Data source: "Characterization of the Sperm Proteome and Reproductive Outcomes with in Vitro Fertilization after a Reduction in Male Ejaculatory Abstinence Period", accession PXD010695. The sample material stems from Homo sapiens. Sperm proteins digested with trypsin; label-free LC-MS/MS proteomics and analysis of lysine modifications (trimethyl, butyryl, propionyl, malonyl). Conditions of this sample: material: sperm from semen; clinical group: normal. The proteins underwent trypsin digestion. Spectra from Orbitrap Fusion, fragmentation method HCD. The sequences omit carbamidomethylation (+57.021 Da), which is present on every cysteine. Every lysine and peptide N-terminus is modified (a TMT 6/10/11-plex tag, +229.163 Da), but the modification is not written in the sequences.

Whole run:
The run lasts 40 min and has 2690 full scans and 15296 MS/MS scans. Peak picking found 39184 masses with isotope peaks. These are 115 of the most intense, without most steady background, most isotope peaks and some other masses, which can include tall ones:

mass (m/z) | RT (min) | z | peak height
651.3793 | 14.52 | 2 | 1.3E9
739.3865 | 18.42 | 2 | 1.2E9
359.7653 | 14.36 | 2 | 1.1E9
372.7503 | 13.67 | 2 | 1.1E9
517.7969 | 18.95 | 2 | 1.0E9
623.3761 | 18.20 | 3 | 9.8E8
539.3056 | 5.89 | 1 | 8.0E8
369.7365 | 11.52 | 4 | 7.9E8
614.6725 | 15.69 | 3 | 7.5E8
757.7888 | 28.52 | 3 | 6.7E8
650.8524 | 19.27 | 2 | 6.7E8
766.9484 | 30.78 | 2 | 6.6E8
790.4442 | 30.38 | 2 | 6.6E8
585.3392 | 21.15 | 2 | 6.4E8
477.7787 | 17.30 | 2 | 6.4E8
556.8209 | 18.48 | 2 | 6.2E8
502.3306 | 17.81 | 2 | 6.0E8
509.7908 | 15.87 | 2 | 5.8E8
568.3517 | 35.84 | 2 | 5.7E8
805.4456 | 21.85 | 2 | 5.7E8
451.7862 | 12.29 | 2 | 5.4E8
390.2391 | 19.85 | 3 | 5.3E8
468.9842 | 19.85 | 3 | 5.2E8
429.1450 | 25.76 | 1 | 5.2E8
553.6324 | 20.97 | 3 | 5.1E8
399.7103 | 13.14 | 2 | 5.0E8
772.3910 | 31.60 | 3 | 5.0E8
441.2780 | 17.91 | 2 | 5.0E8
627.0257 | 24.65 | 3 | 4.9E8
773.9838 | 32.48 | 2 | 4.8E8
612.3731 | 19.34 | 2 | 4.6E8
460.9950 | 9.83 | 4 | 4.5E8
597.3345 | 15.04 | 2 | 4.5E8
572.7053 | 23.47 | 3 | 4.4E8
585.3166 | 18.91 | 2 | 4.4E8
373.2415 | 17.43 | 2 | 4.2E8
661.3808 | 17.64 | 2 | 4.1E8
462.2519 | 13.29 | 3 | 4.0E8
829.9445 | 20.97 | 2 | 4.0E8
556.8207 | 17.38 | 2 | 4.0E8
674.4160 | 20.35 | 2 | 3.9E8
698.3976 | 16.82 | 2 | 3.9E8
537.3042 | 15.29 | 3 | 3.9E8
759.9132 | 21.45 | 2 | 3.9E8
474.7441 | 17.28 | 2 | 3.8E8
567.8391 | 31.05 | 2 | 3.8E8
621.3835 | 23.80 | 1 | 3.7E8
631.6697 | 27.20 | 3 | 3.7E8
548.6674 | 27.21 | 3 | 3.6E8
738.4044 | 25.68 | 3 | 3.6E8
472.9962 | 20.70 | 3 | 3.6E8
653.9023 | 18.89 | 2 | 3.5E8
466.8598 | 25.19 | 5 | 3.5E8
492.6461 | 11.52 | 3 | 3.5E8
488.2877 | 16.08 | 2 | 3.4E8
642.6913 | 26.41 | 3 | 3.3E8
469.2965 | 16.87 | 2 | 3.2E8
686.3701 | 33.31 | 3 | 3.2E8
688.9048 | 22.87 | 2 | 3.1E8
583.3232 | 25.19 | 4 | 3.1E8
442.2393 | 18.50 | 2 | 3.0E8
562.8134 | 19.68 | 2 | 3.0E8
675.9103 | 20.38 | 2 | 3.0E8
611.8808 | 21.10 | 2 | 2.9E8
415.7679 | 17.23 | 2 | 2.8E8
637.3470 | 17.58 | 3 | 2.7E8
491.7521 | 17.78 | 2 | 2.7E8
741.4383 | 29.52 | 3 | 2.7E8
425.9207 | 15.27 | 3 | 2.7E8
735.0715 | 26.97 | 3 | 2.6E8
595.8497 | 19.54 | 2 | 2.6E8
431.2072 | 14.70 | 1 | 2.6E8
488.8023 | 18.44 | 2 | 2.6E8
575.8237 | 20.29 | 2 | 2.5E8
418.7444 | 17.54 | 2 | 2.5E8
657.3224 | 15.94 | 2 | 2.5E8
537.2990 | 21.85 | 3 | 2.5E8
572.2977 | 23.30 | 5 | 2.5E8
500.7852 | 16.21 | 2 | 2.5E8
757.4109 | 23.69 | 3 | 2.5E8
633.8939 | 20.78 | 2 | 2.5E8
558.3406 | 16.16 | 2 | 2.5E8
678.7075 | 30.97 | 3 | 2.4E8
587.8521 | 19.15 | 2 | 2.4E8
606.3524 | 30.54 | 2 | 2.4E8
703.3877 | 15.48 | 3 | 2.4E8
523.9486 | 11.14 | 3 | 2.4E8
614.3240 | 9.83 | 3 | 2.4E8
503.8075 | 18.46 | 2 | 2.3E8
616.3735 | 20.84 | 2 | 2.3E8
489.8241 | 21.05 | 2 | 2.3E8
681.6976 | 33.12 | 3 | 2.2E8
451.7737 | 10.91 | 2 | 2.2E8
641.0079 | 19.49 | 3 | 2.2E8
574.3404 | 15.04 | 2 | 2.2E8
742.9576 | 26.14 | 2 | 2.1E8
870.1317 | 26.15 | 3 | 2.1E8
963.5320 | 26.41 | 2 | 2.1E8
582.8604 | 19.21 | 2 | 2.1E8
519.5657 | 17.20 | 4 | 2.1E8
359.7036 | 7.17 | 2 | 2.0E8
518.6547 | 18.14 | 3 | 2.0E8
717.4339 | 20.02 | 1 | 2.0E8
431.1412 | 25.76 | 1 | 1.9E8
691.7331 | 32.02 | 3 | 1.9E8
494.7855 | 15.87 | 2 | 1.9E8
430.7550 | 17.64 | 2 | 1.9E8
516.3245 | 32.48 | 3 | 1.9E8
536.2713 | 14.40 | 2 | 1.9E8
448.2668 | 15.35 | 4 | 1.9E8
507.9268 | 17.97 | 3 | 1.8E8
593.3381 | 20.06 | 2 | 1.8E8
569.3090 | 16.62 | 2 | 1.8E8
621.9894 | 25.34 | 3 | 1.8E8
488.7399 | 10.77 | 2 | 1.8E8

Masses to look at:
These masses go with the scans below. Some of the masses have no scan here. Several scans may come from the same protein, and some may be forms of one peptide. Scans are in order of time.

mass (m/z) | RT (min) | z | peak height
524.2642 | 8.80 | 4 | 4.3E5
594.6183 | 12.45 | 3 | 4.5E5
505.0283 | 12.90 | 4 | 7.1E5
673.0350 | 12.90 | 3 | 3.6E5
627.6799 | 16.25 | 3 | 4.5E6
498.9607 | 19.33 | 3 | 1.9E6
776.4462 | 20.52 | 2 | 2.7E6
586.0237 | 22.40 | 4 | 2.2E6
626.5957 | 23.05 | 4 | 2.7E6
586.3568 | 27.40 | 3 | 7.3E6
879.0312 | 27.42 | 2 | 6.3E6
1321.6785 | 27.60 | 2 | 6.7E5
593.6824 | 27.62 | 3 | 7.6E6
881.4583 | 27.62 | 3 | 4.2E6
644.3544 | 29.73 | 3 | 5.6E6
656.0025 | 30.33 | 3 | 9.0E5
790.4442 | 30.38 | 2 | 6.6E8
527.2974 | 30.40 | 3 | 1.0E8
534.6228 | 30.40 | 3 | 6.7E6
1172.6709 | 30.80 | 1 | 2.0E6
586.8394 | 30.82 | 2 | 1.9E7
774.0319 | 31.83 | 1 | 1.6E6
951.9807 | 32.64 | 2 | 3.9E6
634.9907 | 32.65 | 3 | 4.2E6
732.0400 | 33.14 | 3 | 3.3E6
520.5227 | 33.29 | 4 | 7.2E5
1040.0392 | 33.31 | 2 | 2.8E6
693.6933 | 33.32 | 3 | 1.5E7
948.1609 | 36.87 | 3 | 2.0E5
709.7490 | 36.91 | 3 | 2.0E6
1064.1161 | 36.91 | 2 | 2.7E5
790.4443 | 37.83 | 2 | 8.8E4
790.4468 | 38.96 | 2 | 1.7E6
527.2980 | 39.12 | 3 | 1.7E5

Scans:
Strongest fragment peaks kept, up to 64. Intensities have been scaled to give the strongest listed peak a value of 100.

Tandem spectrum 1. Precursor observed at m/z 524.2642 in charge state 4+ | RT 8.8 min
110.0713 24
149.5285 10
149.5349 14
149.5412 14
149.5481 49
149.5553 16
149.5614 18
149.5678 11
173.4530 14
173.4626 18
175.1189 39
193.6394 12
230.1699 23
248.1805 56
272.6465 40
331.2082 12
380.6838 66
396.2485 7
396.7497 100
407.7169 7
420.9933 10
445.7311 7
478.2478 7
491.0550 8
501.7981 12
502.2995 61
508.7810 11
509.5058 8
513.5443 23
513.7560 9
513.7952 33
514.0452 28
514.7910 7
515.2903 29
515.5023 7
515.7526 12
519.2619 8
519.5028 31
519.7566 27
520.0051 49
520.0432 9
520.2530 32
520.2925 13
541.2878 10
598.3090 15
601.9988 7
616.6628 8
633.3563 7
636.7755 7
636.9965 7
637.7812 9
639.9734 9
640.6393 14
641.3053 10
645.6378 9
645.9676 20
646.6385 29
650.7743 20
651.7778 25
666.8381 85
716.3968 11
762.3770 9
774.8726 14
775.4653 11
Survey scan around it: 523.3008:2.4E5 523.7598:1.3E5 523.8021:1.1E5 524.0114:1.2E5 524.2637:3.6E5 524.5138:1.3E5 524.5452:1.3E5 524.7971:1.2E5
Likeliest peptide: RCTDHNCEPYKR
Match confidence: secure, 99%
Identified fragments: 175.1189 [y1+ +R]; 396.7497 [y4++ +PYK]; 541.2878 [y6++ +CE]; 598.3090 [y7++ +N]; 666.8381 [y8++ +H]; 774.8726 [y10++ +TD]; 193.6394 [b1++ +R]; 762.3770 [b4+ +CTD]; 651.7778 [b8++]; 775.4653 [y4-NH3+]; 519.7566 [parent-H2O++++]; 520.0051 [parent-NH3++++]; 110.0713 [immonium H]; 230.1699 [whole tag]; 520.2530 [parent-NH3++++ M+1]

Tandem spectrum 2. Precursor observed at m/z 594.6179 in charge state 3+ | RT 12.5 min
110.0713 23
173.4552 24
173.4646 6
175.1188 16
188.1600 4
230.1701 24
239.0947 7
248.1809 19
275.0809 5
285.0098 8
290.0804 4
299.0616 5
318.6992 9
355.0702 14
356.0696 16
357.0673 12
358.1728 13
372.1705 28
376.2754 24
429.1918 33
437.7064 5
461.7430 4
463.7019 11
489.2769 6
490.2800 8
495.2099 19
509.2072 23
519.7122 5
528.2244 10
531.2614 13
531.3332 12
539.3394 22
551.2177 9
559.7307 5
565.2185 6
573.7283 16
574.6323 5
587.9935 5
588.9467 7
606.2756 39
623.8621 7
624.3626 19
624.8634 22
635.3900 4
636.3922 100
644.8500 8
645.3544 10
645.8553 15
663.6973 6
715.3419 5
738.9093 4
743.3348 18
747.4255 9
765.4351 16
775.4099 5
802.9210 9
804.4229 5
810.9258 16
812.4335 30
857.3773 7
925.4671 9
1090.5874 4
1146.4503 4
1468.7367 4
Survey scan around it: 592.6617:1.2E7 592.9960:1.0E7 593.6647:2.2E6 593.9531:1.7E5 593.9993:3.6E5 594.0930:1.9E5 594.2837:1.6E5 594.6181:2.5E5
Likeliest peptide: CTDHNCEPYK
Match confidence: secure, 99%
Identified fragments: 376.2754 [y1+ +K]; 539.3394 [y2+ +Y]; 636.3922 [y3+ +P]; 318.6992 [y3++]; 765.4351 [y4+ +E]; 925.4671 [y5+ +C]; 606.2756 [b3+ +CTD]; 743.3348 [b4+ +H]; 372.1705 [b4++]; 857.3773 [b5+ +N]; 429.1918 [b5++]; 509.2072 [b6++ +C]; 1146.4503 [b7+ +E]; 573.7283 [b7++]; 747.4255 [y4-H2O+]; 565.2185 [b7-NH3++]; 715.3419 [a4+]; 588.9467 [parent-NH3+++]; 275.0809 [NC internal]; 290.0804 [CE internal]; 110.0713 [immonium H]; 230.1701 [whole tag]

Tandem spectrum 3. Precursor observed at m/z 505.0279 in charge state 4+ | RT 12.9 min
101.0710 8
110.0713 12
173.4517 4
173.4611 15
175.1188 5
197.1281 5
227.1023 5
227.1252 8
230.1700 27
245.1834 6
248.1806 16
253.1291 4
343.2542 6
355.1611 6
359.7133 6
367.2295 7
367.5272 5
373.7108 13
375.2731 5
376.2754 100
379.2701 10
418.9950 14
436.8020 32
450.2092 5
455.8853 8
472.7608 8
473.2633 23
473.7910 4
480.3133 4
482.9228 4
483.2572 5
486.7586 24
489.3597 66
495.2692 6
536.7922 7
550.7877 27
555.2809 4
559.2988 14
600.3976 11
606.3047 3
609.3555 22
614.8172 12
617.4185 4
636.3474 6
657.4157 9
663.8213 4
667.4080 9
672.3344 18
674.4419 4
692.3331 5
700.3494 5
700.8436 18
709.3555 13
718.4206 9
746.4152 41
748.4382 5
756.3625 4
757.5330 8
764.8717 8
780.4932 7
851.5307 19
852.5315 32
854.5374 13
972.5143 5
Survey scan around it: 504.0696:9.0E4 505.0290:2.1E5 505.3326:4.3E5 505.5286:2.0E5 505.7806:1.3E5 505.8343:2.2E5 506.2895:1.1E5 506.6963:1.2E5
Likeliest peptide: HLEHPEQQDGQLK
Match confidence: secure, 99%
Identified fragments: 376.2754 [y1+ +K]; 489.3597 [y2+ +L]; 245.1834 [y2++]; 617.4185 [y3+ +Q]; 674.4419 [y4+ +G]; 636.3474 [y9++]; 367.2295 [b1+ +H]; 480.3133 [b2+ +L]; 609.3555 [b3+ +E]; 746.4152 [b4+ +H]; 373.7108 [b4++]; 972.5143 [b6+ +PE]; 486.7586 [b6++]; 550.7877 [b7++ +Q]; 367.5272 [b7+++]; 614.8172 [b8++ +Q]; 672.3344 [b9++ +D]; 700.8436 [b10++ +G]; 764.8717 [b11++ +Q]; 600.3976 [y3-NH3+]; 657.4157 [y4-NH3+]; 606.3047 [b8-NH3++]; 663.8213 [b9-NH3++]; 692.3331 [b10-NH3++]; 756.3625 [b11-NH3++]; 718.4206 [a4+]; 227.1023 [PE internal]; 355.1611 [PEQ internal]; 101.0710 [immonium Q]; 110.0713 [immonium H]; 230.1700 [whole tag]

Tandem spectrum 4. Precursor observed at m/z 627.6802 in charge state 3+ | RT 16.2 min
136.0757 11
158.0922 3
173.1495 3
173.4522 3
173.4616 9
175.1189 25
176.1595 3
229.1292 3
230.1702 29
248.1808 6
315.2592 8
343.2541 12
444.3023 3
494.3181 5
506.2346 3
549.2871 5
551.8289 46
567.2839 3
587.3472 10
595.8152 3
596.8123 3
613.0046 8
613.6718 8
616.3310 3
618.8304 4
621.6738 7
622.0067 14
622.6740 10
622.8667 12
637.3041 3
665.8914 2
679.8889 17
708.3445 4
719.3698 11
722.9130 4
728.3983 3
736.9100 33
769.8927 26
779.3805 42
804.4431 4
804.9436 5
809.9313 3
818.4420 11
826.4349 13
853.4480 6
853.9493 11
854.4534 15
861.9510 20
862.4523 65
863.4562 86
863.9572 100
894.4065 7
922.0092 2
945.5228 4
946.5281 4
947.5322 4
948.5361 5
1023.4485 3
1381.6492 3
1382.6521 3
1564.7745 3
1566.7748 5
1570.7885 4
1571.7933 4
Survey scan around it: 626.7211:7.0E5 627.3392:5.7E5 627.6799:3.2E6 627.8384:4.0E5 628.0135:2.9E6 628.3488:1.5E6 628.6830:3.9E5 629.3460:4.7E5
Likeliest peptide: ITGKEDAANNYAR
Match confidence: secure, 99%
Identified fragments: 175.1189 [y1+ +R]; 637.3041 [y5+]; 708.3445 [y6+ +A]; 779.3805 [y7+ +A]; 894.4065 [y8+ +D]; 1023.4485 [y9+ +E]; 719.3698 [y11++ +GK]; 769.8927 [y12++ +T]; 343.2541 [b1+ +I]; 444.3023 [b2+ +T]; 494.3181 [b5++ +GKE]; 551.8289 [b6++ +D]; 587.3472 [b7++ +A]; 622.8667 [b8++ +A]; 679.8889 [b9++ +N]; 736.9100 [b10++ +N]; 818.4420 [b11++ +Y]; 158.0922 [y1-NH3+]; 229.1292 [y2-NH3+]; 506.2346 [y4-NH3+]; 728.3983 [b10-NH3++]; 809.9313 [b11-NH3++]; 315.2592 [a1+]; 621.6738 [parent-H2O+++]; 622.0067 [parent-NH3+++]; 136.0757 [immonium Y]; 230.1702 [whole tag]

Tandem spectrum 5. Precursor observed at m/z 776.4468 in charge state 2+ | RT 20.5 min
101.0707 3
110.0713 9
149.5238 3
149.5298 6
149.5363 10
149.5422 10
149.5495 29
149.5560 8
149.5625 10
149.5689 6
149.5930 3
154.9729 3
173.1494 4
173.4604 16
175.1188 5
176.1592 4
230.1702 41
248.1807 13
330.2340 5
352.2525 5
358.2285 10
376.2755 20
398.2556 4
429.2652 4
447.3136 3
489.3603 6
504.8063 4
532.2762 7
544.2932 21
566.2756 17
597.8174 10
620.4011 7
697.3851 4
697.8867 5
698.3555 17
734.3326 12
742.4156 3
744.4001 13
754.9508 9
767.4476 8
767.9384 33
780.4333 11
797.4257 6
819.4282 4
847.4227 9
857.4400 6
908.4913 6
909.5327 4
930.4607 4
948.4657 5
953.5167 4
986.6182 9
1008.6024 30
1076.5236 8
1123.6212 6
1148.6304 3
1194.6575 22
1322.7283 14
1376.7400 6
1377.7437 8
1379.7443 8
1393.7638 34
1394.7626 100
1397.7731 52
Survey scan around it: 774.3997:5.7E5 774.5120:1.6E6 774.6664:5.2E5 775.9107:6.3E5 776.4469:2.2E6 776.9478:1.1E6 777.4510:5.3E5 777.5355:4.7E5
Likeliest peptide: not identified

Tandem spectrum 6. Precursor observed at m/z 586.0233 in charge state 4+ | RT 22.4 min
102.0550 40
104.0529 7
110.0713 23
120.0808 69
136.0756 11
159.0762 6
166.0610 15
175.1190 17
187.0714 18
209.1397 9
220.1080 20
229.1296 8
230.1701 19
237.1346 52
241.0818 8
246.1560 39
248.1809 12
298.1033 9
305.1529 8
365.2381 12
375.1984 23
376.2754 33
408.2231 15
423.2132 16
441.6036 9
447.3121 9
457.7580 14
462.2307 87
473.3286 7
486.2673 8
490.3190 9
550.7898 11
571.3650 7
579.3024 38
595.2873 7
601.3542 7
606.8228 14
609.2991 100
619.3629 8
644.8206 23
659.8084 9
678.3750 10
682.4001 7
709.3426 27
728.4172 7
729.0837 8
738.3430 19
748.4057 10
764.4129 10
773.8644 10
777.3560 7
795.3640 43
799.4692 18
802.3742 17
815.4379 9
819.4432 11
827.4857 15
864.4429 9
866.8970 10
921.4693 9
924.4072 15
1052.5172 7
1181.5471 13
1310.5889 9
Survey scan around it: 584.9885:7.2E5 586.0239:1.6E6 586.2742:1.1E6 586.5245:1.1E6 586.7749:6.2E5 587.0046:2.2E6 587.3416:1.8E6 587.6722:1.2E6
Likeliest peptide: VHWYVGEGMEEGEFSEAR
Match confidence: secure, 99%
Identified fragments: 175.1190 [y1+ +R]; 246.1560 [y2+ +A]; 375.1984 [y3+ +E]; 462.2307 [y4+ +S]; 609.2991 [y5+ +F]; 305.1529 [y5++]; 738.3430 [y6+ +E]; 795.3640 [y7+ +G]; 924.4072 [y8+ +E]; 815.4379 [b4+]; 408.2231 [b4++]; 457.7580 [b5++ +V]; 486.2673 [b6++ +G]; 550.7898 [b7++ +E]; 579.3024 [b8++ +G]; 644.8206 [b9++ +M]; 709.3426 [b10++ +E]; 773.8644 [b11++ +E]; 802.3742 [b12++ +G]; 866.8970 [b13++ +E]; 229.1296 [y2-NH3+]; 777.3560 [y7-H2O+]; 159.0762 [GE-CO internal]; 187.0714 [GE internal]; 102.0550 [immonium E]; 104.0529 [immonium M]; 110.0713 [immonium H]; 120.0808 [immonium F]; 136.0756 [immonium Y]; 230.1701 [whole tag]

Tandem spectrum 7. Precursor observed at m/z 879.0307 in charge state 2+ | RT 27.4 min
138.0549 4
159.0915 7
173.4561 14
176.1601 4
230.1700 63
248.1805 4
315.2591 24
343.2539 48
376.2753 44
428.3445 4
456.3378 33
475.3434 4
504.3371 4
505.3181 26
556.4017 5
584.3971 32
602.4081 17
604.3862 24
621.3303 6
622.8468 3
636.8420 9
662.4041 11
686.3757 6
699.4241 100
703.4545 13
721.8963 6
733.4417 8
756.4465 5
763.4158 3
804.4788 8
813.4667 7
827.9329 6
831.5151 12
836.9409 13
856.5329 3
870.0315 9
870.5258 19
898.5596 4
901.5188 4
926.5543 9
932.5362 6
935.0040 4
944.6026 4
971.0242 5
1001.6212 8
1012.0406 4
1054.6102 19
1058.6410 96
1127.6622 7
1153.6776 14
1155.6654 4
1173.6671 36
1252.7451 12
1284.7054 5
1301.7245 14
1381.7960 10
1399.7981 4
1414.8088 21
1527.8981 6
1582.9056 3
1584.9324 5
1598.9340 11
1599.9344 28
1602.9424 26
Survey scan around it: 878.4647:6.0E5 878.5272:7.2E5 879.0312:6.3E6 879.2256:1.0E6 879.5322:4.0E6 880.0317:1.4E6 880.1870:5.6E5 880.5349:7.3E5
Likeliest peptide: ILQDGGLQVVEK
Match confidence: secure, 99%
Identified fragments: 376.2753 [y1+ +K]; 505.3181 [y2+ +E]; 604.3862 [y3+ +V]; 703.4545 [y4+ +V]; 831.5151 [y5+ +Q]; 944.6026 [y6+ +L]; 1001.6212 [y7+ +G]; 1058.6410 [y8+ +G]; 1173.6671 [y9+ +D]; 1301.7245 [y10+ +Q]; 1414.8088 [y11+ +L]; 343.2539 [b1+ +I]; 456.3378 [b2+ +L]; 584.3971 [b3+ +Q]; 699.4241 [b4+ +D]; 756.4465 [b5+ +G]; 813.4667 [b6+ +G]; 926.5543 [b7+ +L]; 1054.6102 [b8+ +Q]; 1153.6776 [b9+ +V]; 1252.7451 [b10+ +V]; 1381.7960 [b11+ +E]; 1155.6654 [y9-H2O+]; 1284.7054 [y10-NH3+]; 315.2591 [a1+]; 428.3445 [a2+]; 556.4017 [a3+]; 898.5596 [a7+]; 870.0315 [parent-H2O++]; 870.5258 [parent-NH3++]; 230.1700 [whole tag]

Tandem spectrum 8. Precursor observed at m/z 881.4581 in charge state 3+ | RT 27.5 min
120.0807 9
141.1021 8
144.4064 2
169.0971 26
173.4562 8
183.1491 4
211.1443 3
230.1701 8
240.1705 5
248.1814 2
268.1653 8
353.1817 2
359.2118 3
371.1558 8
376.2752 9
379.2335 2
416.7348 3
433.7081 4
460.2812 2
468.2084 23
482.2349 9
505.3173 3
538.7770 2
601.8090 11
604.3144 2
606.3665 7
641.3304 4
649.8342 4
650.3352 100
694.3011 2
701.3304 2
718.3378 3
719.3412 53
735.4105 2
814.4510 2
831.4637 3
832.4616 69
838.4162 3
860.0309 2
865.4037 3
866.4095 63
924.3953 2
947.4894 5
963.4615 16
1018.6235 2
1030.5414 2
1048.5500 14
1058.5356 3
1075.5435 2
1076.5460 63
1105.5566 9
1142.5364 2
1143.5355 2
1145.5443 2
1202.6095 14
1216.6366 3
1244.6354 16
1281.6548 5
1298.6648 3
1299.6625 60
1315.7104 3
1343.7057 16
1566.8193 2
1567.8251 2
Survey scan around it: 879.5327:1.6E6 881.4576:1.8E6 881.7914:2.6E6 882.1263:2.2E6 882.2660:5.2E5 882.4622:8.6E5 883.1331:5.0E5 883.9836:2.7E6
Likeliest peptide: ESGTDFPIPAVPPGTDPETEK
Match confidence: secure, 99%
Identified fragments: 376.2752 [y1+ +K]; 505.3173 [y2+ +E]; 606.3665 [y3+ +T]; 735.4105 [y4+ +E]; 832.4616 [y5+ +P]; 416.7348 [y5++]; 947.4894 [y6+ +D]; 1105.5566 [y8+ +GT]; 1202.6095 [y9+ +P]; 601.8090 [y9++]; 1299.6625 [y10+ +P]; 650.3352 [y10++]; 1566.8193 [y13+ +PAV]; 359.2118 [b1+ +E]; 604.3144 [b4+ +SGT]; 719.3412 [b5+ +D]; 866.4095 [b6+ +F]; 963.4615 [b7+ +P]; 1076.5460 [b8+ +I]; 1244.6354 [b10+ +PA]; 1343.7057 [b11+ +V]; 814.4510 [y5-H2O+]; 1281.6548 [y10-H2O+]; 641.3304 [y10-H2O++]; 701.3304 [b5-H2O+]; 1058.5356 [b8-H2O+]; 838.4162 [a6+]; 1048.5500 [a8+]; 1216.6366 [a10+]; 1315.7104 [a11+]; 141.1021 [PA-CO internal]; 169.0971 [PA internal]; 183.1491 [PI-CO internal]; 211.1443 [PI internal]; 268.1653 [PAV internal]; 353.1817 [PPGT internal]; 371.1558 [PGTD internal]; 379.2335 [PIPA internal]; 468.2084 [PPGTD internal]; 120.0807 [immonium F]; 230.1701 [whole tag]; 1567.8251 [y13+ M+1]

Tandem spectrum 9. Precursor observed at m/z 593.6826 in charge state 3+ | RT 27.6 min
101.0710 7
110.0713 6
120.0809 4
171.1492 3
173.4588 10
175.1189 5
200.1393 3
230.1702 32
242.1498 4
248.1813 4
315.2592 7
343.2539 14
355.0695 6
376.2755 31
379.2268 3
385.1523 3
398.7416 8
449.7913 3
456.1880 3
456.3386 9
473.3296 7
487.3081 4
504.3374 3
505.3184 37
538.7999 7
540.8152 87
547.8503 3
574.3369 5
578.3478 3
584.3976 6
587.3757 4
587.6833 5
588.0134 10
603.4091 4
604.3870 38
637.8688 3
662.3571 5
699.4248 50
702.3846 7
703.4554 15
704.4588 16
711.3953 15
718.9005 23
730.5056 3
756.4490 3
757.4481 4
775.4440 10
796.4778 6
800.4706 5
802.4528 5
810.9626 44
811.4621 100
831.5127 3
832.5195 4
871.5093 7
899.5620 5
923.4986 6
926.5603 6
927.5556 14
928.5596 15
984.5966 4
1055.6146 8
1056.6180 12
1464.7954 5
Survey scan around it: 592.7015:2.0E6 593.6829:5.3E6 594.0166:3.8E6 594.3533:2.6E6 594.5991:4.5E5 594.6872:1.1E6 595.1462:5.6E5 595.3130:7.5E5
Likeliest peptide: no reliable match

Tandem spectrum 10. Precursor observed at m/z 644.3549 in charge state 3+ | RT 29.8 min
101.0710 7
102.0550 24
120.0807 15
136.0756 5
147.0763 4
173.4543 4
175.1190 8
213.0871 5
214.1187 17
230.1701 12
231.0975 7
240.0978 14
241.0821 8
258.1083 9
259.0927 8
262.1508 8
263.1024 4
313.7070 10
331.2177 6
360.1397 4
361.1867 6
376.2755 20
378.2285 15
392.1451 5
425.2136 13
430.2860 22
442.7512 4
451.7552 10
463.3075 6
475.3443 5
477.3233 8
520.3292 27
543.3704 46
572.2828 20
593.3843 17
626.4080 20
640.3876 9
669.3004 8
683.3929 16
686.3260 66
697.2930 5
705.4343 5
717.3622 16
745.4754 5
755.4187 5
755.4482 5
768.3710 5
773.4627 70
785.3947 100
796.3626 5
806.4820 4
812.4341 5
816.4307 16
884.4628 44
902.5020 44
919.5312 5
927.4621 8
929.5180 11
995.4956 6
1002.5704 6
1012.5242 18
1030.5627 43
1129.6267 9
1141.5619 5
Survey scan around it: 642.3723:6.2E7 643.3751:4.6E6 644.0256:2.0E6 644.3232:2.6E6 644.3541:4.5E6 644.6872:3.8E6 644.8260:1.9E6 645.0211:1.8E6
Likeliest peptide: unknown

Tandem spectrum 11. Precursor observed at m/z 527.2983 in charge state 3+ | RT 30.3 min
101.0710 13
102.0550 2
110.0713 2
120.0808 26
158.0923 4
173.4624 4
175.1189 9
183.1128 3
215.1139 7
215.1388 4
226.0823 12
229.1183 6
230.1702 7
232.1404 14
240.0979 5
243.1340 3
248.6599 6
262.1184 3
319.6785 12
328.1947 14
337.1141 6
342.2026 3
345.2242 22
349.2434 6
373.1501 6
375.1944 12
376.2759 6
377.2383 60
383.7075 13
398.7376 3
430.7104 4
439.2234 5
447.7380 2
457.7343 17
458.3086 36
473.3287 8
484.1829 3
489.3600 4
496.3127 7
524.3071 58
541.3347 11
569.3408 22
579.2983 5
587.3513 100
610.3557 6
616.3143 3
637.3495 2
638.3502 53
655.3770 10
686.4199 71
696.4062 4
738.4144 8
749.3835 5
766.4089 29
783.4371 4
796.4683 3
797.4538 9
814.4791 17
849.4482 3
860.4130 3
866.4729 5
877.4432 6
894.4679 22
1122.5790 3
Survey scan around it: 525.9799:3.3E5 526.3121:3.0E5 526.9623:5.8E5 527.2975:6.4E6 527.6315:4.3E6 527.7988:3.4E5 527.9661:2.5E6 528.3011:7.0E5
Likeliest peptide: FFNQQVEILGR
Match confidence: secure, 99%
Identified fragments: 175.1189 [y1+ +R]; 232.1404 [y2+ +G]; 345.2242 [y3+ +L]; 458.3086 [y4+ +I]; 587.3513 [y5+ +E]; 686.4199 [y6+ +V]; 814.4791 [y7+ +Q]; 377.2383 [b1+ +F]; 524.3071 [b2+ +F]; 638.3502 [b3+ +N]; 766.4089 [b4+ +Q]; 894.4679 [b5+ +Q]; 1122.5790 [b7+ +VE]; 158.0923 [y1-NH3+]; 215.1139 [y2-NH3+]; 328.1947 [y3-NH3+]; 569.3408 [y5-H2O+]; 796.4683 [y7-H2O+]; 797.4538 [y7-NH3+]; 398.7376 [y7-H2O++]; 749.3835 [b4-NH3+]; 877.4432 [b5-NH3+]; 349.2434 [a1+]; 496.3127 [a2+]; 610.3557 [a3+]; 738.4144 [a4+]; 866.4729 [a5+]; 215.1388 [EI-CO internal]; 229.1183 [VE internal]; 243.1340 [EI internal]; 262.1184 [FN internal]; 342.2026 [VEI internal]; 101.0710 [immonium Q]; 102.0550 [immonium E]; 120.0808 [immonium F]; 230.1702 [whole tag]

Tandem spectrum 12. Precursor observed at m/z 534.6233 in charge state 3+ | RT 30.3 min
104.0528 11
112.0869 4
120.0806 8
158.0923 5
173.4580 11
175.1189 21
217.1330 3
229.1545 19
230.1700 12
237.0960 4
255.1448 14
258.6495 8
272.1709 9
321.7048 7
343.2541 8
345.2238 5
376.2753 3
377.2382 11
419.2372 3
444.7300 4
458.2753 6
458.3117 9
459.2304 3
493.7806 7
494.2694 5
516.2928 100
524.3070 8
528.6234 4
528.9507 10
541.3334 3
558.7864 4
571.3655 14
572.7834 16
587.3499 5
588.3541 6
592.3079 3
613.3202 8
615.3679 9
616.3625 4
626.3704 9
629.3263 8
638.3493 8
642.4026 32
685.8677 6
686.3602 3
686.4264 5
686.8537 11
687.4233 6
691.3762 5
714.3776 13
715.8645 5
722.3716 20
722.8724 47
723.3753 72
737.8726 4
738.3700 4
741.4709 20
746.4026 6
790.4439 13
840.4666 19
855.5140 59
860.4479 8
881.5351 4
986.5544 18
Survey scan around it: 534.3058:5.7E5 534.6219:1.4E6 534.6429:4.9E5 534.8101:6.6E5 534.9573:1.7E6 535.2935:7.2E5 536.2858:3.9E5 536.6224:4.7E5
Likeliest peptide: not identified

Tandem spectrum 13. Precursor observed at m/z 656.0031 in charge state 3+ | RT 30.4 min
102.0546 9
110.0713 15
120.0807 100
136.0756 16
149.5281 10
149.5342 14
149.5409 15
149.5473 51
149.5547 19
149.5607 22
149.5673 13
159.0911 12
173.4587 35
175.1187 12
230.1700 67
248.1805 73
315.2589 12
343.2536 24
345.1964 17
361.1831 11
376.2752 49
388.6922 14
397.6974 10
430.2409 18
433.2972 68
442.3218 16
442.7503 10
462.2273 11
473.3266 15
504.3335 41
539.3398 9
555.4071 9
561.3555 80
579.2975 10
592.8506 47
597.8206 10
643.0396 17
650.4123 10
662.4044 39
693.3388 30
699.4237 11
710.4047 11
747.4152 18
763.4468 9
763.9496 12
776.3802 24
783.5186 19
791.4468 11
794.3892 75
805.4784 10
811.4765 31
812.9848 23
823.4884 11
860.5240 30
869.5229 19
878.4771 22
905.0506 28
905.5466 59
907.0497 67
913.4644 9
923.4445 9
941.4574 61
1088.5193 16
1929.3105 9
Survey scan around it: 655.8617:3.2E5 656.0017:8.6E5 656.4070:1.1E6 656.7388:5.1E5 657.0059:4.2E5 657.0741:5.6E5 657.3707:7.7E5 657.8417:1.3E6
Likeliest peptide: DSFNTFFSETGAGK
Match confidence: secure, 99%
Identified fragments: 376.2752 [y1+ +K]; 433.2972 [y2+ +G]; 504.3335 [y3+ +A]; 561.3555 [y4+ +G]; 662.4044 [y5+ +T]; 791.4468 [y6+ +E]; 878.4771 [y7+ +S]; 345.1964 [b1+ +D]; 579.2975 [b3+ +SF]; 693.3388 [b4+ +N]; 794.3892 [b5+ +T]; 941.4574 [b6+ +F]; 1088.5193 [b7+ +F]; 776.3802 [b5-H2O+]; 923.4445 [b6-H2O+]; 913.4644 [a6+]; 102.0546 [immonium E]; 120.0807 [immonium F]; 230.1700 [whole tag]

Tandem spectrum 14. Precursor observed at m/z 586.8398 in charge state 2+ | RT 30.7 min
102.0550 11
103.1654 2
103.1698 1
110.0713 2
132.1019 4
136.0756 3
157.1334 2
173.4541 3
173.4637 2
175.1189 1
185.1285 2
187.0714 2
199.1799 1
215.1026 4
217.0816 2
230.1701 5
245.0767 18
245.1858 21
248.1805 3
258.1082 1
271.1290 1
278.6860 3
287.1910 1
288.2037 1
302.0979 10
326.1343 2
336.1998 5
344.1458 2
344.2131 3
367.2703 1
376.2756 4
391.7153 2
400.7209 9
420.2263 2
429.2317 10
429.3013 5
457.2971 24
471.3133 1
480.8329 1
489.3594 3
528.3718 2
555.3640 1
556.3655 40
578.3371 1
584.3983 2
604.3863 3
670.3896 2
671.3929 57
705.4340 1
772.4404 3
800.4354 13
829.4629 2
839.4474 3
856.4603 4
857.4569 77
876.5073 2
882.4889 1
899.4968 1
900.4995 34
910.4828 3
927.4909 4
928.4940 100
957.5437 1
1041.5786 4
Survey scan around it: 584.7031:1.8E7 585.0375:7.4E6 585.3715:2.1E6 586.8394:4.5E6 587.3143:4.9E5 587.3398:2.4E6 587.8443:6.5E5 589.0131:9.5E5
Likeliest peptide: GGIVDEGALL
Match confidence: secure, 99%
Identified fragments: 132.1019 [y1+ +L]; 245.1858 [y2+ +L]; 829.4629 [y8+]; 287.1910 [b1+ +G]; 344.2131 [b2+ +G]; 457.2971 [b3+ +I]; 556.3655 [b4+ +V]; 671.3929 [b5+ +D]; 800.4354 [b6+ +E]; 857.4569 [b7+ +G]; 928.4940 [b8+ +A]; 1041.5786 [b9+ +L]; 839.4474 [b7-H2O+]; 910.4828 [b8-H2O+]; 429.3013 [a3+]; 528.3718 [a4+]; 772.4404 [a6+]; 900.4995 [a8+]; 157.1334 [AL-CO internal]; 185.1285 [AL internal]; 187.0714 [EG internal]; 215.1026 [VD internal]; 217.0816 [DE-CO internal]; 245.0767 [DE internal]; 258.1082 [EGA internal]; 302.0979 [DEG internal]; 326.1343 [VDE-H2O internal]; 344.1458 [VDE internal]; 102.0550 [immonium E]; 230.1701 [whole tag]

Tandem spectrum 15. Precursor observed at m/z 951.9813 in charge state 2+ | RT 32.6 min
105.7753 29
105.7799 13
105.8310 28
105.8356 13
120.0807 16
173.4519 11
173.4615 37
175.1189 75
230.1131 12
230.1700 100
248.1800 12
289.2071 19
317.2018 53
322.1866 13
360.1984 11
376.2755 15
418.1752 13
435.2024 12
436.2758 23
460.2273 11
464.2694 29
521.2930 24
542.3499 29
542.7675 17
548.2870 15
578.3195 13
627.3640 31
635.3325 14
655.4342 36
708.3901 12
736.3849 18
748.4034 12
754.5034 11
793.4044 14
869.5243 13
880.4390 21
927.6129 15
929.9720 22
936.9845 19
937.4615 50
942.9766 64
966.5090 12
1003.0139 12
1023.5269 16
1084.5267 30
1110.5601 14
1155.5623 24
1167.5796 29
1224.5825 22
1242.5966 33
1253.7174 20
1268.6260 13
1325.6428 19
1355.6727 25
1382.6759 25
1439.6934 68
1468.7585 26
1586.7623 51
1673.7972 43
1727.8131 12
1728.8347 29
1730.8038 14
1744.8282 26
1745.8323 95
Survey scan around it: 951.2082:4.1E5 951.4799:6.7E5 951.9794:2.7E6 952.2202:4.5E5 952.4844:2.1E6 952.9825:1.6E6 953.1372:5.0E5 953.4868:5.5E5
Likeliest peptide: SFGGGTGSGFASLLMER
Match confidence: secure, 99%
Identified fragments: 175.1189 [y1+ +R]; 435.2024 [y3+ +ME]; 548.2870 [y4+ +L]; 748.4034 [y6+ +SL]; 966.5090 [y8+ +FA]; 1023.5269 [y9+ +G]; 1110.5601 [y10+ +S]; 1167.5796 [y11+ +G]; 1268.6260 [y12+ +T]; 1325.6428 [y13+ +G]; 1382.6759 [y14+ +G]; 1439.6934 [y15+ +G]; 1586.7623 [y16+ +F]; 317.2018 [b1+ +S]; 464.2694 [b2+ +F]; 521.2930 [b3+ +G]; 578.3195 [b4+ +G]; 635.3325 [b5+ +G]; 736.3849 [b6+ +T]; 793.4044 [b7+ +G]; 880.4390 [b8+ +S]; 937.4615 [b9+ +G]; 1084.5267 [b10+ +F]; 1155.5623 [b11+ +A]; 1242.5966 [b12+ +S]; 1355.6727 [b13+ +L]; 1468.7585 [b14+ +L]; 1728.8347 [b16+ +ME]; 418.1752 [y3-NH3+]; 1224.5825 [b12-H2O+]; 289.2071 [a1+]; 436.2758 [a2+]; 708.3901 [a6+]; 942.9766 [parent-H2O++]; 120.0807 [immonium F]; 230.1700 [whole tag]

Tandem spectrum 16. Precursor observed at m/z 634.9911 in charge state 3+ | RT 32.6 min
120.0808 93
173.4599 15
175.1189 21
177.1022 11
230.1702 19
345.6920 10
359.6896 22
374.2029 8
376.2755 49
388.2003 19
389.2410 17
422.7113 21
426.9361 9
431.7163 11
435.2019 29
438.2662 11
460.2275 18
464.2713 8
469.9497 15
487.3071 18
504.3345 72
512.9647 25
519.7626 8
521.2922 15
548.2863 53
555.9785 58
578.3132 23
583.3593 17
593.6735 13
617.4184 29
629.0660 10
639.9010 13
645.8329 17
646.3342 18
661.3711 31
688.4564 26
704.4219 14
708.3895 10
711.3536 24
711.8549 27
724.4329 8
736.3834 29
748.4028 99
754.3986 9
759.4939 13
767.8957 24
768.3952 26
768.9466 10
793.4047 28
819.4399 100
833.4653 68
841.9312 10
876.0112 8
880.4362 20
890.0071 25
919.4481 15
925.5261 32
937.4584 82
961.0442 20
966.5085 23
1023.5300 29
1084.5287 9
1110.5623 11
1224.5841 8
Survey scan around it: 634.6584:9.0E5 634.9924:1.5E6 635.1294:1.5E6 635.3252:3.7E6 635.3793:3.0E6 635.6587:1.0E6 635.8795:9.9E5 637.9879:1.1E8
The same neutral mass as scan 15, at another charge and at about the same time. Shared peaks include scan 15's b10+, y1+, y3+, y4+, y6+, y8+, y9+ and y10+.
Likeliest peptide: SFGGGTGSGFASLLMER
Match confidence: secure, 99%
Identified fragments: 175.1189 [y1+ +R]; 435.2019 [y3+ +ME]; 548.2863 [y4+ +L]; 661.3711 [y5+ +L]; 748.4028 [y6+ +S]; 819.4399 [y7+ +A]; 966.5085 [y8+ +F]; 1023.5300 [y9+ +G]; 1110.5623 [y10+ +S]; 464.2713 [b2+ +SF]; 521.2922 [b3+ +G]; 578.3132 [b4+ +G]; 736.3834 [b6+ +GT]; 793.4047 [b7+ +G]; 880.4362 [b8+ +S]; 937.4584 [b9+ +G]; 1084.5287 [b10+ +F]; 919.4481 [b9-H2O+]; 1224.5841 [b12-H2O+]; 708.3895 [a6+]; 120.0808 [immonium F]; 230.1702 [whole tag]

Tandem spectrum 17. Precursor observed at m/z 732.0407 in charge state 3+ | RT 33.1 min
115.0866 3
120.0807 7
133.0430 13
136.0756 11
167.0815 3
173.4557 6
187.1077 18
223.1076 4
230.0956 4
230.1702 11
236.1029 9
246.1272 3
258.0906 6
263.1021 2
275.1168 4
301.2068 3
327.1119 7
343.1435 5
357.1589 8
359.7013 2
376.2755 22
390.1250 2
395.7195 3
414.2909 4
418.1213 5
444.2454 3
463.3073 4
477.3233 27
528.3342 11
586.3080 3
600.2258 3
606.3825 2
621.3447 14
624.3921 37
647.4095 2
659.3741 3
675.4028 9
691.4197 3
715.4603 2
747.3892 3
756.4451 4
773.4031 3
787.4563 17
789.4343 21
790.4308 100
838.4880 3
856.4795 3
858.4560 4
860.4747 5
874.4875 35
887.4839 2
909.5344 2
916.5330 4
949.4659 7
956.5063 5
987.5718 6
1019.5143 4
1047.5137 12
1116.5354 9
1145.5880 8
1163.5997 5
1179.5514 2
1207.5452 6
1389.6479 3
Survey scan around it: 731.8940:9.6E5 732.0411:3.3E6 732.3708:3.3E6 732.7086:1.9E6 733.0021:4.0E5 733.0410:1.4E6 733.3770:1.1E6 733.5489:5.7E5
Likeliest peptide: ALNFDPCCISYFTK
Match confidence: secure, 99%
Identified fragments: 376.2755 [y1+ +K]; 477.3233 [y2+ +T]; 624.3921 [y3+ +F]; 787.4563 [y4+ +Y]; 874.4875 [y5+ +S]; 987.5718 [y6+ +I]; 301.2068 [b1+ +A]; 414.2909 [b2+ +L]; 528.3342 [b3+ +N]; 675.4028 [b4+ +F]; 790.4308 [b5+ +D]; 887.4839 [b6+ +P]; 1047.5137 [b7+ +C]; 1207.5452 [b8+ +C]; 606.3825 [y3-H2O+]; 856.4795 [y5-H2O+]; 773.4031 [b5-NH3+]; 1389.6479 [b10-H2O+]; 647.4095 [a4+]; 1019.5143 [a7+]; 1179.5514 [a8+]; 230.0956 [PC-CO internal]; 258.0906 [PC internal]; 263.1021 [FD internal]; 418.1213 [PCC internal]; 120.0807 [immonium F]; 133.0430 [immonium C(cam)]; 136.0756 [immonium Y]; 230.1702 [whole tag]

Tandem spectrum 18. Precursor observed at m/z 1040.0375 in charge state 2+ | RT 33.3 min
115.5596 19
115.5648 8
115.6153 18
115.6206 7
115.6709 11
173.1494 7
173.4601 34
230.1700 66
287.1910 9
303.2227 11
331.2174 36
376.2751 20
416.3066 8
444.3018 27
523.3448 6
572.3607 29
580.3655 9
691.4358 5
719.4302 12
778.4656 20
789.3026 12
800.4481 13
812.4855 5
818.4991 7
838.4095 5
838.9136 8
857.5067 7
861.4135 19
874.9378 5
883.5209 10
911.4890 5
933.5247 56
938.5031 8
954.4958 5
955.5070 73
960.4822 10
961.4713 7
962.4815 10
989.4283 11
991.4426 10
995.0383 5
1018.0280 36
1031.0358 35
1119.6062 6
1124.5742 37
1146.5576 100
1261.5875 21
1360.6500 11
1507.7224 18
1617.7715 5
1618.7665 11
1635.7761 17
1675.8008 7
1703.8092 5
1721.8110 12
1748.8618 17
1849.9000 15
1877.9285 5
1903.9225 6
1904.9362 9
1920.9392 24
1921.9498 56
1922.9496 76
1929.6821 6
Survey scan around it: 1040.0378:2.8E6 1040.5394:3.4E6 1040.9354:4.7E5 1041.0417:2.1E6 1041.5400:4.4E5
Likeliest peptide: TIQFVDWCPTGFK, carrying a sodium ion in place of a proton (+21.982 Da) at an undetermined site
Match confidence: probable, 90%
Identified fragments: 376.2751 [y1+ +K]; 523.3448 [y2+ +F]; 580.3655 [y3+ +G]; 778.4656 [y5+ +PT]; 938.5031 [y6+ +C]; 1124.5742 [y7+ +W]; 1261.5875 [y8+ +D[Cation:Na]]; 1360.6500 [y9+ +V]; 1507.7224 [y10+ +F]; 1635.7761 [y11+ +Q]; 1748.8618 [y12+ +I]; 874.9378 [y12++]; 331.2174 [b1+ +T]; 444.3018 [b2+ +I]; 572.3607 [b3+ +Q]; 719.4302 [b4+ +F]; 818.4991 [b5+ +V]; 955.5070 [b6+ +D[Cation:Na]]; 1703.8092 [b12+]; 1617.7715 [y11-H2O+]; 1618.7665 [y11-NH3+]; 303.2227 [a1+]; 416.3066 [a2+]; 691.4358 [a4+]; 1031.0358 [parent-H2O++]; 230.1700 [whole tag]

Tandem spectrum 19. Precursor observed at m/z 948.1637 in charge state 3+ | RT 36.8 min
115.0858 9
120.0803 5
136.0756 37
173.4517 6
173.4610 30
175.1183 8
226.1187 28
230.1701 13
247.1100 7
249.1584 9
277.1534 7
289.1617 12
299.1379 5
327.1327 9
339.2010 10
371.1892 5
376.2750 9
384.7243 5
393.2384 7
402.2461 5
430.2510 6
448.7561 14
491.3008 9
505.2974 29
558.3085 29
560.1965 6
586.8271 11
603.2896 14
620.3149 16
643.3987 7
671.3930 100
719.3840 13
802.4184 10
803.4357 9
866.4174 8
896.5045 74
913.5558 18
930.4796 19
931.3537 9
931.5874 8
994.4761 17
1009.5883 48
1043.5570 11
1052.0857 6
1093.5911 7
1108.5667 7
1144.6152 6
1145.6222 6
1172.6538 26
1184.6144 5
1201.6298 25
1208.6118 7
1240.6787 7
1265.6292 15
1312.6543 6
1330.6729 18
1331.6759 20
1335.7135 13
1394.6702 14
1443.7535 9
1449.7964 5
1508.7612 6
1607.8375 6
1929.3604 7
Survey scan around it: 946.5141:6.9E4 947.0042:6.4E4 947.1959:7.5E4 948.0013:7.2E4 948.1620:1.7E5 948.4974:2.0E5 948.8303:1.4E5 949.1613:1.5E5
Likeliest peptide: AEQLPQIYYIEGTLQM[Oxidation]VW[Dioxidation]INR
Match confidence: probable, 90%
Identified fragments: 175.1183 [y1+ +R]; 289.1617 [y2+ +N]; 402.2461 [y3+ +I]; 620.3149 [y4+ +W[Dioxidation]]; 719.3840 [y5+ +V]; 866.4174 [y6+ +M[Oxidation]]; 994.4761 [y7+ +Q]; 1208.6118 [y9+ +TL]; 1265.6292 [y10+ +G]; 1394.6702 [y11+ +E]; 430.2510 [b2+ +AE]; 558.3085 [b3+ +Q]; 671.3930 [b4+ +L]; 896.5045 [b6+ +PQ]; 1009.5883 [b7+ +I]; 1172.6538 [b8+ +Y]; 1335.7135 [b9+ +Y]; 603.2896 [y4-NH3+]; 802.4184 [y6-CH4SO+]; 930.4796 [y7-CH4SO+]; 1043.5570 [y8-CH4SO+]; 1144.6152 [y9-CH4SO+]; 1201.6298 [y10-CH4SO+]; 1330.6729 [y11-CH4SO+]; 1443.7535 [y12-CH4SO+]; 643.3987 [a4+]; 226.1187 [PQ internal]; 247.1100 [M[Oxidation]V internal]; 249.1584 [IY-CO internal]; 277.1534 [IY internal]; 299.1379 [YY-CO internal]; 327.1327 [YY internal]; 339.2010 [QLP internal]; 136.0756 [immonium Y]; 230.1701 [whole tag]; 1145.6222 [y9-CH4SO+ M+1]; 1331.6759 [y11-CH4SO+ M+1]

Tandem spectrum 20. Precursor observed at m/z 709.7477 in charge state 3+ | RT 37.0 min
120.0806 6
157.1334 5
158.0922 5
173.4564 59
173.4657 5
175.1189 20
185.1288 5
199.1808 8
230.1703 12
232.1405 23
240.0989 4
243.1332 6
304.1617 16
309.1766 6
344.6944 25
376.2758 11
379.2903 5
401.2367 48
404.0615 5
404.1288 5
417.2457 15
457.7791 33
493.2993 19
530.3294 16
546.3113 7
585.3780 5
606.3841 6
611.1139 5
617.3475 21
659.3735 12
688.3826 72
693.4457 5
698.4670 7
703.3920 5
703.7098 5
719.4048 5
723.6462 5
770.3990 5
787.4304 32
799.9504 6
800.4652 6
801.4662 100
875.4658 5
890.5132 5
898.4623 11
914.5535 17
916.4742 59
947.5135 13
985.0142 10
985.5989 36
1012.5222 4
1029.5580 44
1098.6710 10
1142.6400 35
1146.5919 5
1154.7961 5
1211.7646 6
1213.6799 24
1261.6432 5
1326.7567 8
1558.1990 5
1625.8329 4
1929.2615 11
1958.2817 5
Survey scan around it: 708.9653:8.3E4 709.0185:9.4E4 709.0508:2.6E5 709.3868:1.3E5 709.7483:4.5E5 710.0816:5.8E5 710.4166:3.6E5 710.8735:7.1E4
Likeliest peptide: TSQAALLALLEQELIER
Match confidence: secure, 99%
Identified fragments: 175.1189 [y1+ +R]; 304.1617 [y2+ +E]; 417.2457 [y3+ +I]; 530.3294 [y4+ +L]; 659.3735 [y5+ +E]; 787.4304 [y6+ +Q]; 916.4742 [y7+ +E]; 1029.5580 [y8+ +L]; 1142.6400 [y9+ +L]; 1213.6799 [y10+ +A]; 1326.7567 [y11+ +L]; 546.3113 [b3+ +TSQ]; 617.3475 [b4+ +A]; 688.3826 [b5+ +A]; 801.4662 [b6+ +L]; 914.5535 [b7+ +L]; 1098.6710 [b9+ +AL]; 1211.7646 [b10+ +L]; 158.0922 [y1-NH3+]; 770.3990 [y6-NH3+]; 898.4623 [y7-H2O+]; 1012.5222 [y8-NH3+]; 157.1334 [AL-CO internal]; 185.1288 [AL internal]; 243.1332 [LE internal]; 230.1703 [whole tag]

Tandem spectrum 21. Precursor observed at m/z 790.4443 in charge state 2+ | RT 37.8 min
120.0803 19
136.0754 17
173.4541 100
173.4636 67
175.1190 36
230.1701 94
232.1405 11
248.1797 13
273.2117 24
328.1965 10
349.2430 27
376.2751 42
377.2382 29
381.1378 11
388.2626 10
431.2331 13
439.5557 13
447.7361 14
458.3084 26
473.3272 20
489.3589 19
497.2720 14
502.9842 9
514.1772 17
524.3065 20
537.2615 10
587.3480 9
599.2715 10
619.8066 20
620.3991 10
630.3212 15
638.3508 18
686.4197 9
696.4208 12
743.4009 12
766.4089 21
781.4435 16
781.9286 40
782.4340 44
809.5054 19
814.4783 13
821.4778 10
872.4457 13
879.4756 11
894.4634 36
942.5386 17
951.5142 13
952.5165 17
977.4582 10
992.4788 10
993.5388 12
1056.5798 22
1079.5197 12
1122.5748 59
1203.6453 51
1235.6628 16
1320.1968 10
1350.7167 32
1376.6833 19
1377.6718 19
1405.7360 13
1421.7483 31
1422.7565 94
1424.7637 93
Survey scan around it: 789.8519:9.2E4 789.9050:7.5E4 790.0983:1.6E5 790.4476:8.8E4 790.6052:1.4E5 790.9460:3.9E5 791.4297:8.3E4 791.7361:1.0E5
The same neutral mass as scan 11, at another charge, but 8 min later. The peaks in common include scan 11's b5+, b7+, y1+, y2+, y4+, y5+, y6+ and y7+.
Likeliest peptide: FFNQQVEILGR
Match confidence: secure, 99%
Identified fragments: 175.1190 [y1+ +R]; 232.1405 [y2+ +G]; 458.3084 [y4+ +IL]; 587.3480 [y5+ +E]; 686.4197 [y6+ +V]; 814.4783 [y7+ +Q]; 942.5386 [y8+ +Q]; 1056.5798 [y9+ +N]; 1203.6453 [y10+ +F]; 377.2382 [b1+ +F]; 524.3065 [b2+ +F]; 638.3508 [b3+ +N]; 766.4089 [b4+ +Q]; 894.4634 [b5+ +Q]; 993.5388 [b6+ +V]; 1122.5748 [b7+ +E]; 1235.6628 [b8+ +I]; 328.1965 [y3-NH3+]; 349.2430 [a1+]; 781.4435 [parent-H2O++]; 781.9286 [parent-NH3++]; 120.0803 [immonium F]; 230.1701 [whole tag]; 782.4340 [parent-NH3++ M+1]

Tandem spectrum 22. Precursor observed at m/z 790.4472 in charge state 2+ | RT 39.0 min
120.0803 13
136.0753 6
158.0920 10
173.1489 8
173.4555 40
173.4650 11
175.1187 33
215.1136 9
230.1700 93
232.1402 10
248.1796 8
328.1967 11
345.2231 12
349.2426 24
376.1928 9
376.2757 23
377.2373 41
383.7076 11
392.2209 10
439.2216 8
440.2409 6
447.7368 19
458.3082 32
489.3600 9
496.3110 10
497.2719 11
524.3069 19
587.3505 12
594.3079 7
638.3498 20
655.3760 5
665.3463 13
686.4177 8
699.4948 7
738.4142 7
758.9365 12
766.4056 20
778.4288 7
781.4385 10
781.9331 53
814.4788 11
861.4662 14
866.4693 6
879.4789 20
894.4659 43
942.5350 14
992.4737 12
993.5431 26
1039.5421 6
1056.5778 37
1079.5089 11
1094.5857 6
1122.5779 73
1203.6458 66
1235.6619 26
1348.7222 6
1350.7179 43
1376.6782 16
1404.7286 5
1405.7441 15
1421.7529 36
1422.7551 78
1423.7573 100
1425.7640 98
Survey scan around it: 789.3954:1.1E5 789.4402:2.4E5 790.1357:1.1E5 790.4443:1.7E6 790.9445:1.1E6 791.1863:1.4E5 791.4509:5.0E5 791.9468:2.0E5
Same precursor as scan 21. Shared peaks include scan 21's y2+, y4+, y5+, y6+, y7+, y8+, y9+ and y10+.
Likeliest peptide: FFNQQVEILGR
Match confidence: probable, 90%
Identified fragments: 175.1187 [y1+ +R]; 232.1402 [y2+ +G]; 345.2231 [y3+ +L]; 458.3082 [y4+ +I]; 587.3505 [y5+ +E]; 686.4177 [y6+ +V]; 814.4788 [y7+ +Q]; 942.5350 [y8+ +Q]; 1056.5778 [y9+ +N]; 1203.6458 [y10+ +F]; 377.2373 [b1+ +F]; 524.3069 [b2+ +F]; 638.3498 [b3+ +N]; 766.4056 [b4+ +Q]; 894.4659 [b5+ +Q]; 993.5431 [b6+ +V]; 1122.5779 [b7+ +E]; 1235.6619 [b8+ +I]; 158.0920 [y1-NH3+]; 215.1136 [y2-NH3+]; 328.1967 [y3-NH3+]; 1039.5421 [y9-NH3+]; 349.2426 [a1+]; 496.3110 [a2+]; 738.4142 [a4+]; 866.4693 [a5+]; 1094.5857 [a7+]; 781.4385 [parent-H2O++]; 781.9331 [parent-NH3++]; 120.0803 [immonium F]; 230.1700 [whole tag]

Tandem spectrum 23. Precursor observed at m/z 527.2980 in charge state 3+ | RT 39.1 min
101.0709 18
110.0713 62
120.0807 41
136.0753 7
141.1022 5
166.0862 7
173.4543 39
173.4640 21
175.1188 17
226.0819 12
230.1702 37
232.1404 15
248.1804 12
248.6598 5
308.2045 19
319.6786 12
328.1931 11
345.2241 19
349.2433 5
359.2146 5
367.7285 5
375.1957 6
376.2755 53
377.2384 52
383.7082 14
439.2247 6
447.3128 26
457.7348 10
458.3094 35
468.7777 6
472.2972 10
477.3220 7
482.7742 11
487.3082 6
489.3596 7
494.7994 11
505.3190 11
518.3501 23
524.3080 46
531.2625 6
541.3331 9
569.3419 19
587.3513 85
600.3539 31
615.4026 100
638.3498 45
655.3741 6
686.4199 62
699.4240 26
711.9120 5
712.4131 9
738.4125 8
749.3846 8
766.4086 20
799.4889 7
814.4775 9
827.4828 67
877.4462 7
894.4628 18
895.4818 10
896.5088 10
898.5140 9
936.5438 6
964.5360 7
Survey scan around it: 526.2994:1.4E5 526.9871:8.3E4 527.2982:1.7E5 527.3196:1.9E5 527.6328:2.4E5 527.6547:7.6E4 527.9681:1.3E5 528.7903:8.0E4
The same precursor as scan 11, but 9 min later. The peaks in common include that scan's b5+, y1+, y2+, y3+, y4+, y5+, y6+ and y7+.
Likeliest peptide: FFNQQVEILGR
Match confidence: secure, 99%
Identified fragments: 175.1188 [y1+ +R]; 232.1404 [y2+ +G]; 345.2241 [y3+ +L]; 458.3094 [y4+ +I]; 587.3513 [y5+ +E]; 686.4199 [y6+ +V]; 814.4775 [y7+ +Q]; 377.2384 [b1+ +F]; 524.3080 [b2+ +F]; 638.3498 [b3+ +N]; 766.4086 [b4+ +Q]; 894.4628 [b5+ +Q]; 569.3419 [y5-H2O+]; 749.3846 [b4-NH3+]; 877.4462 [b5-NH3+]; 349.2433 [a1+]; 738.4125 [a4+]; 101.0709 [immonium Q]; 120.0807 [immonium F]; 230.1702 [whole tag]

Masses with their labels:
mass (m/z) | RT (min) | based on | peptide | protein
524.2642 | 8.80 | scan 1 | RCTDHNCEPYKR | ZPBP
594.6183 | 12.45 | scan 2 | CTDHNCEPYK | ZPBP
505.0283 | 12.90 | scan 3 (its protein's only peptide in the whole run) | HLEHPEQQDGQLK | IVL (rests on one peptide)
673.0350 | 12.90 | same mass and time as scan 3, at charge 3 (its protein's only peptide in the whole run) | HLEHPEQQDGQLK | IVL (rests on one peptide)
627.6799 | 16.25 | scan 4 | ITGKEDAANNYAR | TUBA3C (or a close relative)
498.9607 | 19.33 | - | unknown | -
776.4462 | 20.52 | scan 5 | unknown | -
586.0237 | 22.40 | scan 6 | VHWYVGEGMEEGEFSEAR | TUBA3C (or a close relative)
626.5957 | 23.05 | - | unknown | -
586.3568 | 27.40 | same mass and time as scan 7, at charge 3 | ILQDGGLQVVEK | PHGDH
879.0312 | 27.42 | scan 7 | ILQDGGLQVVEK | PHGDH
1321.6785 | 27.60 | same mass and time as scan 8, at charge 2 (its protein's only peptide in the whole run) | ESGTDFPIPAVPPGTDPETEK | SEPTIN4 (rests on one peptide)
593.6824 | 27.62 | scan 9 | unknown | -
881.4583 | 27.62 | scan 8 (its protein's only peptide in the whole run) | ESGTDFPIPAVPPGTDPETEK | SEPTIN4 (rests on one peptide)
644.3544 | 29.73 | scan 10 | unknown | -
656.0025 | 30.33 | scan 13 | DSFNTFFSETGAGK | TUBA3C (or a close relative)
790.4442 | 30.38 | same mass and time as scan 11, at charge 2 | FFNQQVEILGR | ZPBP
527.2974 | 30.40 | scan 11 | FFNQQVEILGR | ZPBP
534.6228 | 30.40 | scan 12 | unknown | -
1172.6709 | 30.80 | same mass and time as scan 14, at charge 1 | GGIVDEGALL | PHGDH
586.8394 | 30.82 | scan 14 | GGIVDEGALL | PHGDH
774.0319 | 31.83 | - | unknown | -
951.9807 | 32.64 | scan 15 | SFGGGTGSGFASLLMER | TUBA3C (or a close relative)
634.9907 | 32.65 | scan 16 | SFGGGTGSGFASLLMER | TUBA3C (or a close relative)
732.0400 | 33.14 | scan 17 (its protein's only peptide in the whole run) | ALNFDPCCISYFTK | IFT122 (rests on one peptide)
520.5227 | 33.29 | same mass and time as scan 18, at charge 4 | TIQFVDWCPTGFK, carrying a sodium ion in place of a proton (+21.982 Da) at an undetermined site | TUBA3C (or a close relative)
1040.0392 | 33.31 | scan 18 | TIQFVDWCPTGFK with a sodium ion in place of a proton (+21.982 Da); the site is not settled | TUBA3C (or a close relative)
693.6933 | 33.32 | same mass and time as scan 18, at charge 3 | TIQFVDWCPTGFK plus a sodium ion in place of a proton (+21.982 Da), site not determined | TUBA3C (or a close relative)
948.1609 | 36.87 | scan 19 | AEQLPQIYYIEGTLQM[Oxidation]VW[Dioxidation]INR | ZPBP
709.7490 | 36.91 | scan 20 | TSQAALLALLEQELIER | PPP4R1
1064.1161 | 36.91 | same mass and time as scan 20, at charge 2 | TSQAALLALLEQELIER | PPP4R1
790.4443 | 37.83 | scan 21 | FFNQQVEILGR | ZPBP
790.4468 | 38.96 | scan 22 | FFNQQVEILGR | ZPBP
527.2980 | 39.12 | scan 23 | FFNQQVEILGR | ZPBP

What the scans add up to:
- Scans 1, 2, 11, 19, 21, 22 and 23: 4 peptides of Zona pellucida-binding protein 1 (ZPBP, Q9BS86). These scans cover residues 247-258, 269-279 and 281-301 of its 351 residues.
- Scans 4, 6, 13, 15, 16 and 18: 5 peptides of Tubulin alpha-3C chain (TUBA3C, P0DPH7). These scans cover residues 47-60, 93-105, 140-156, 340-352 and 405-422 of its 450 residues. Each could also come from a close relative.
- Scans 7 and 14: 2 peptides of D-3-phosphoglycerate dehydrogenase (PHGDH, O43175). These scans cover residues 22-33 and 237-246 of its 533 residues.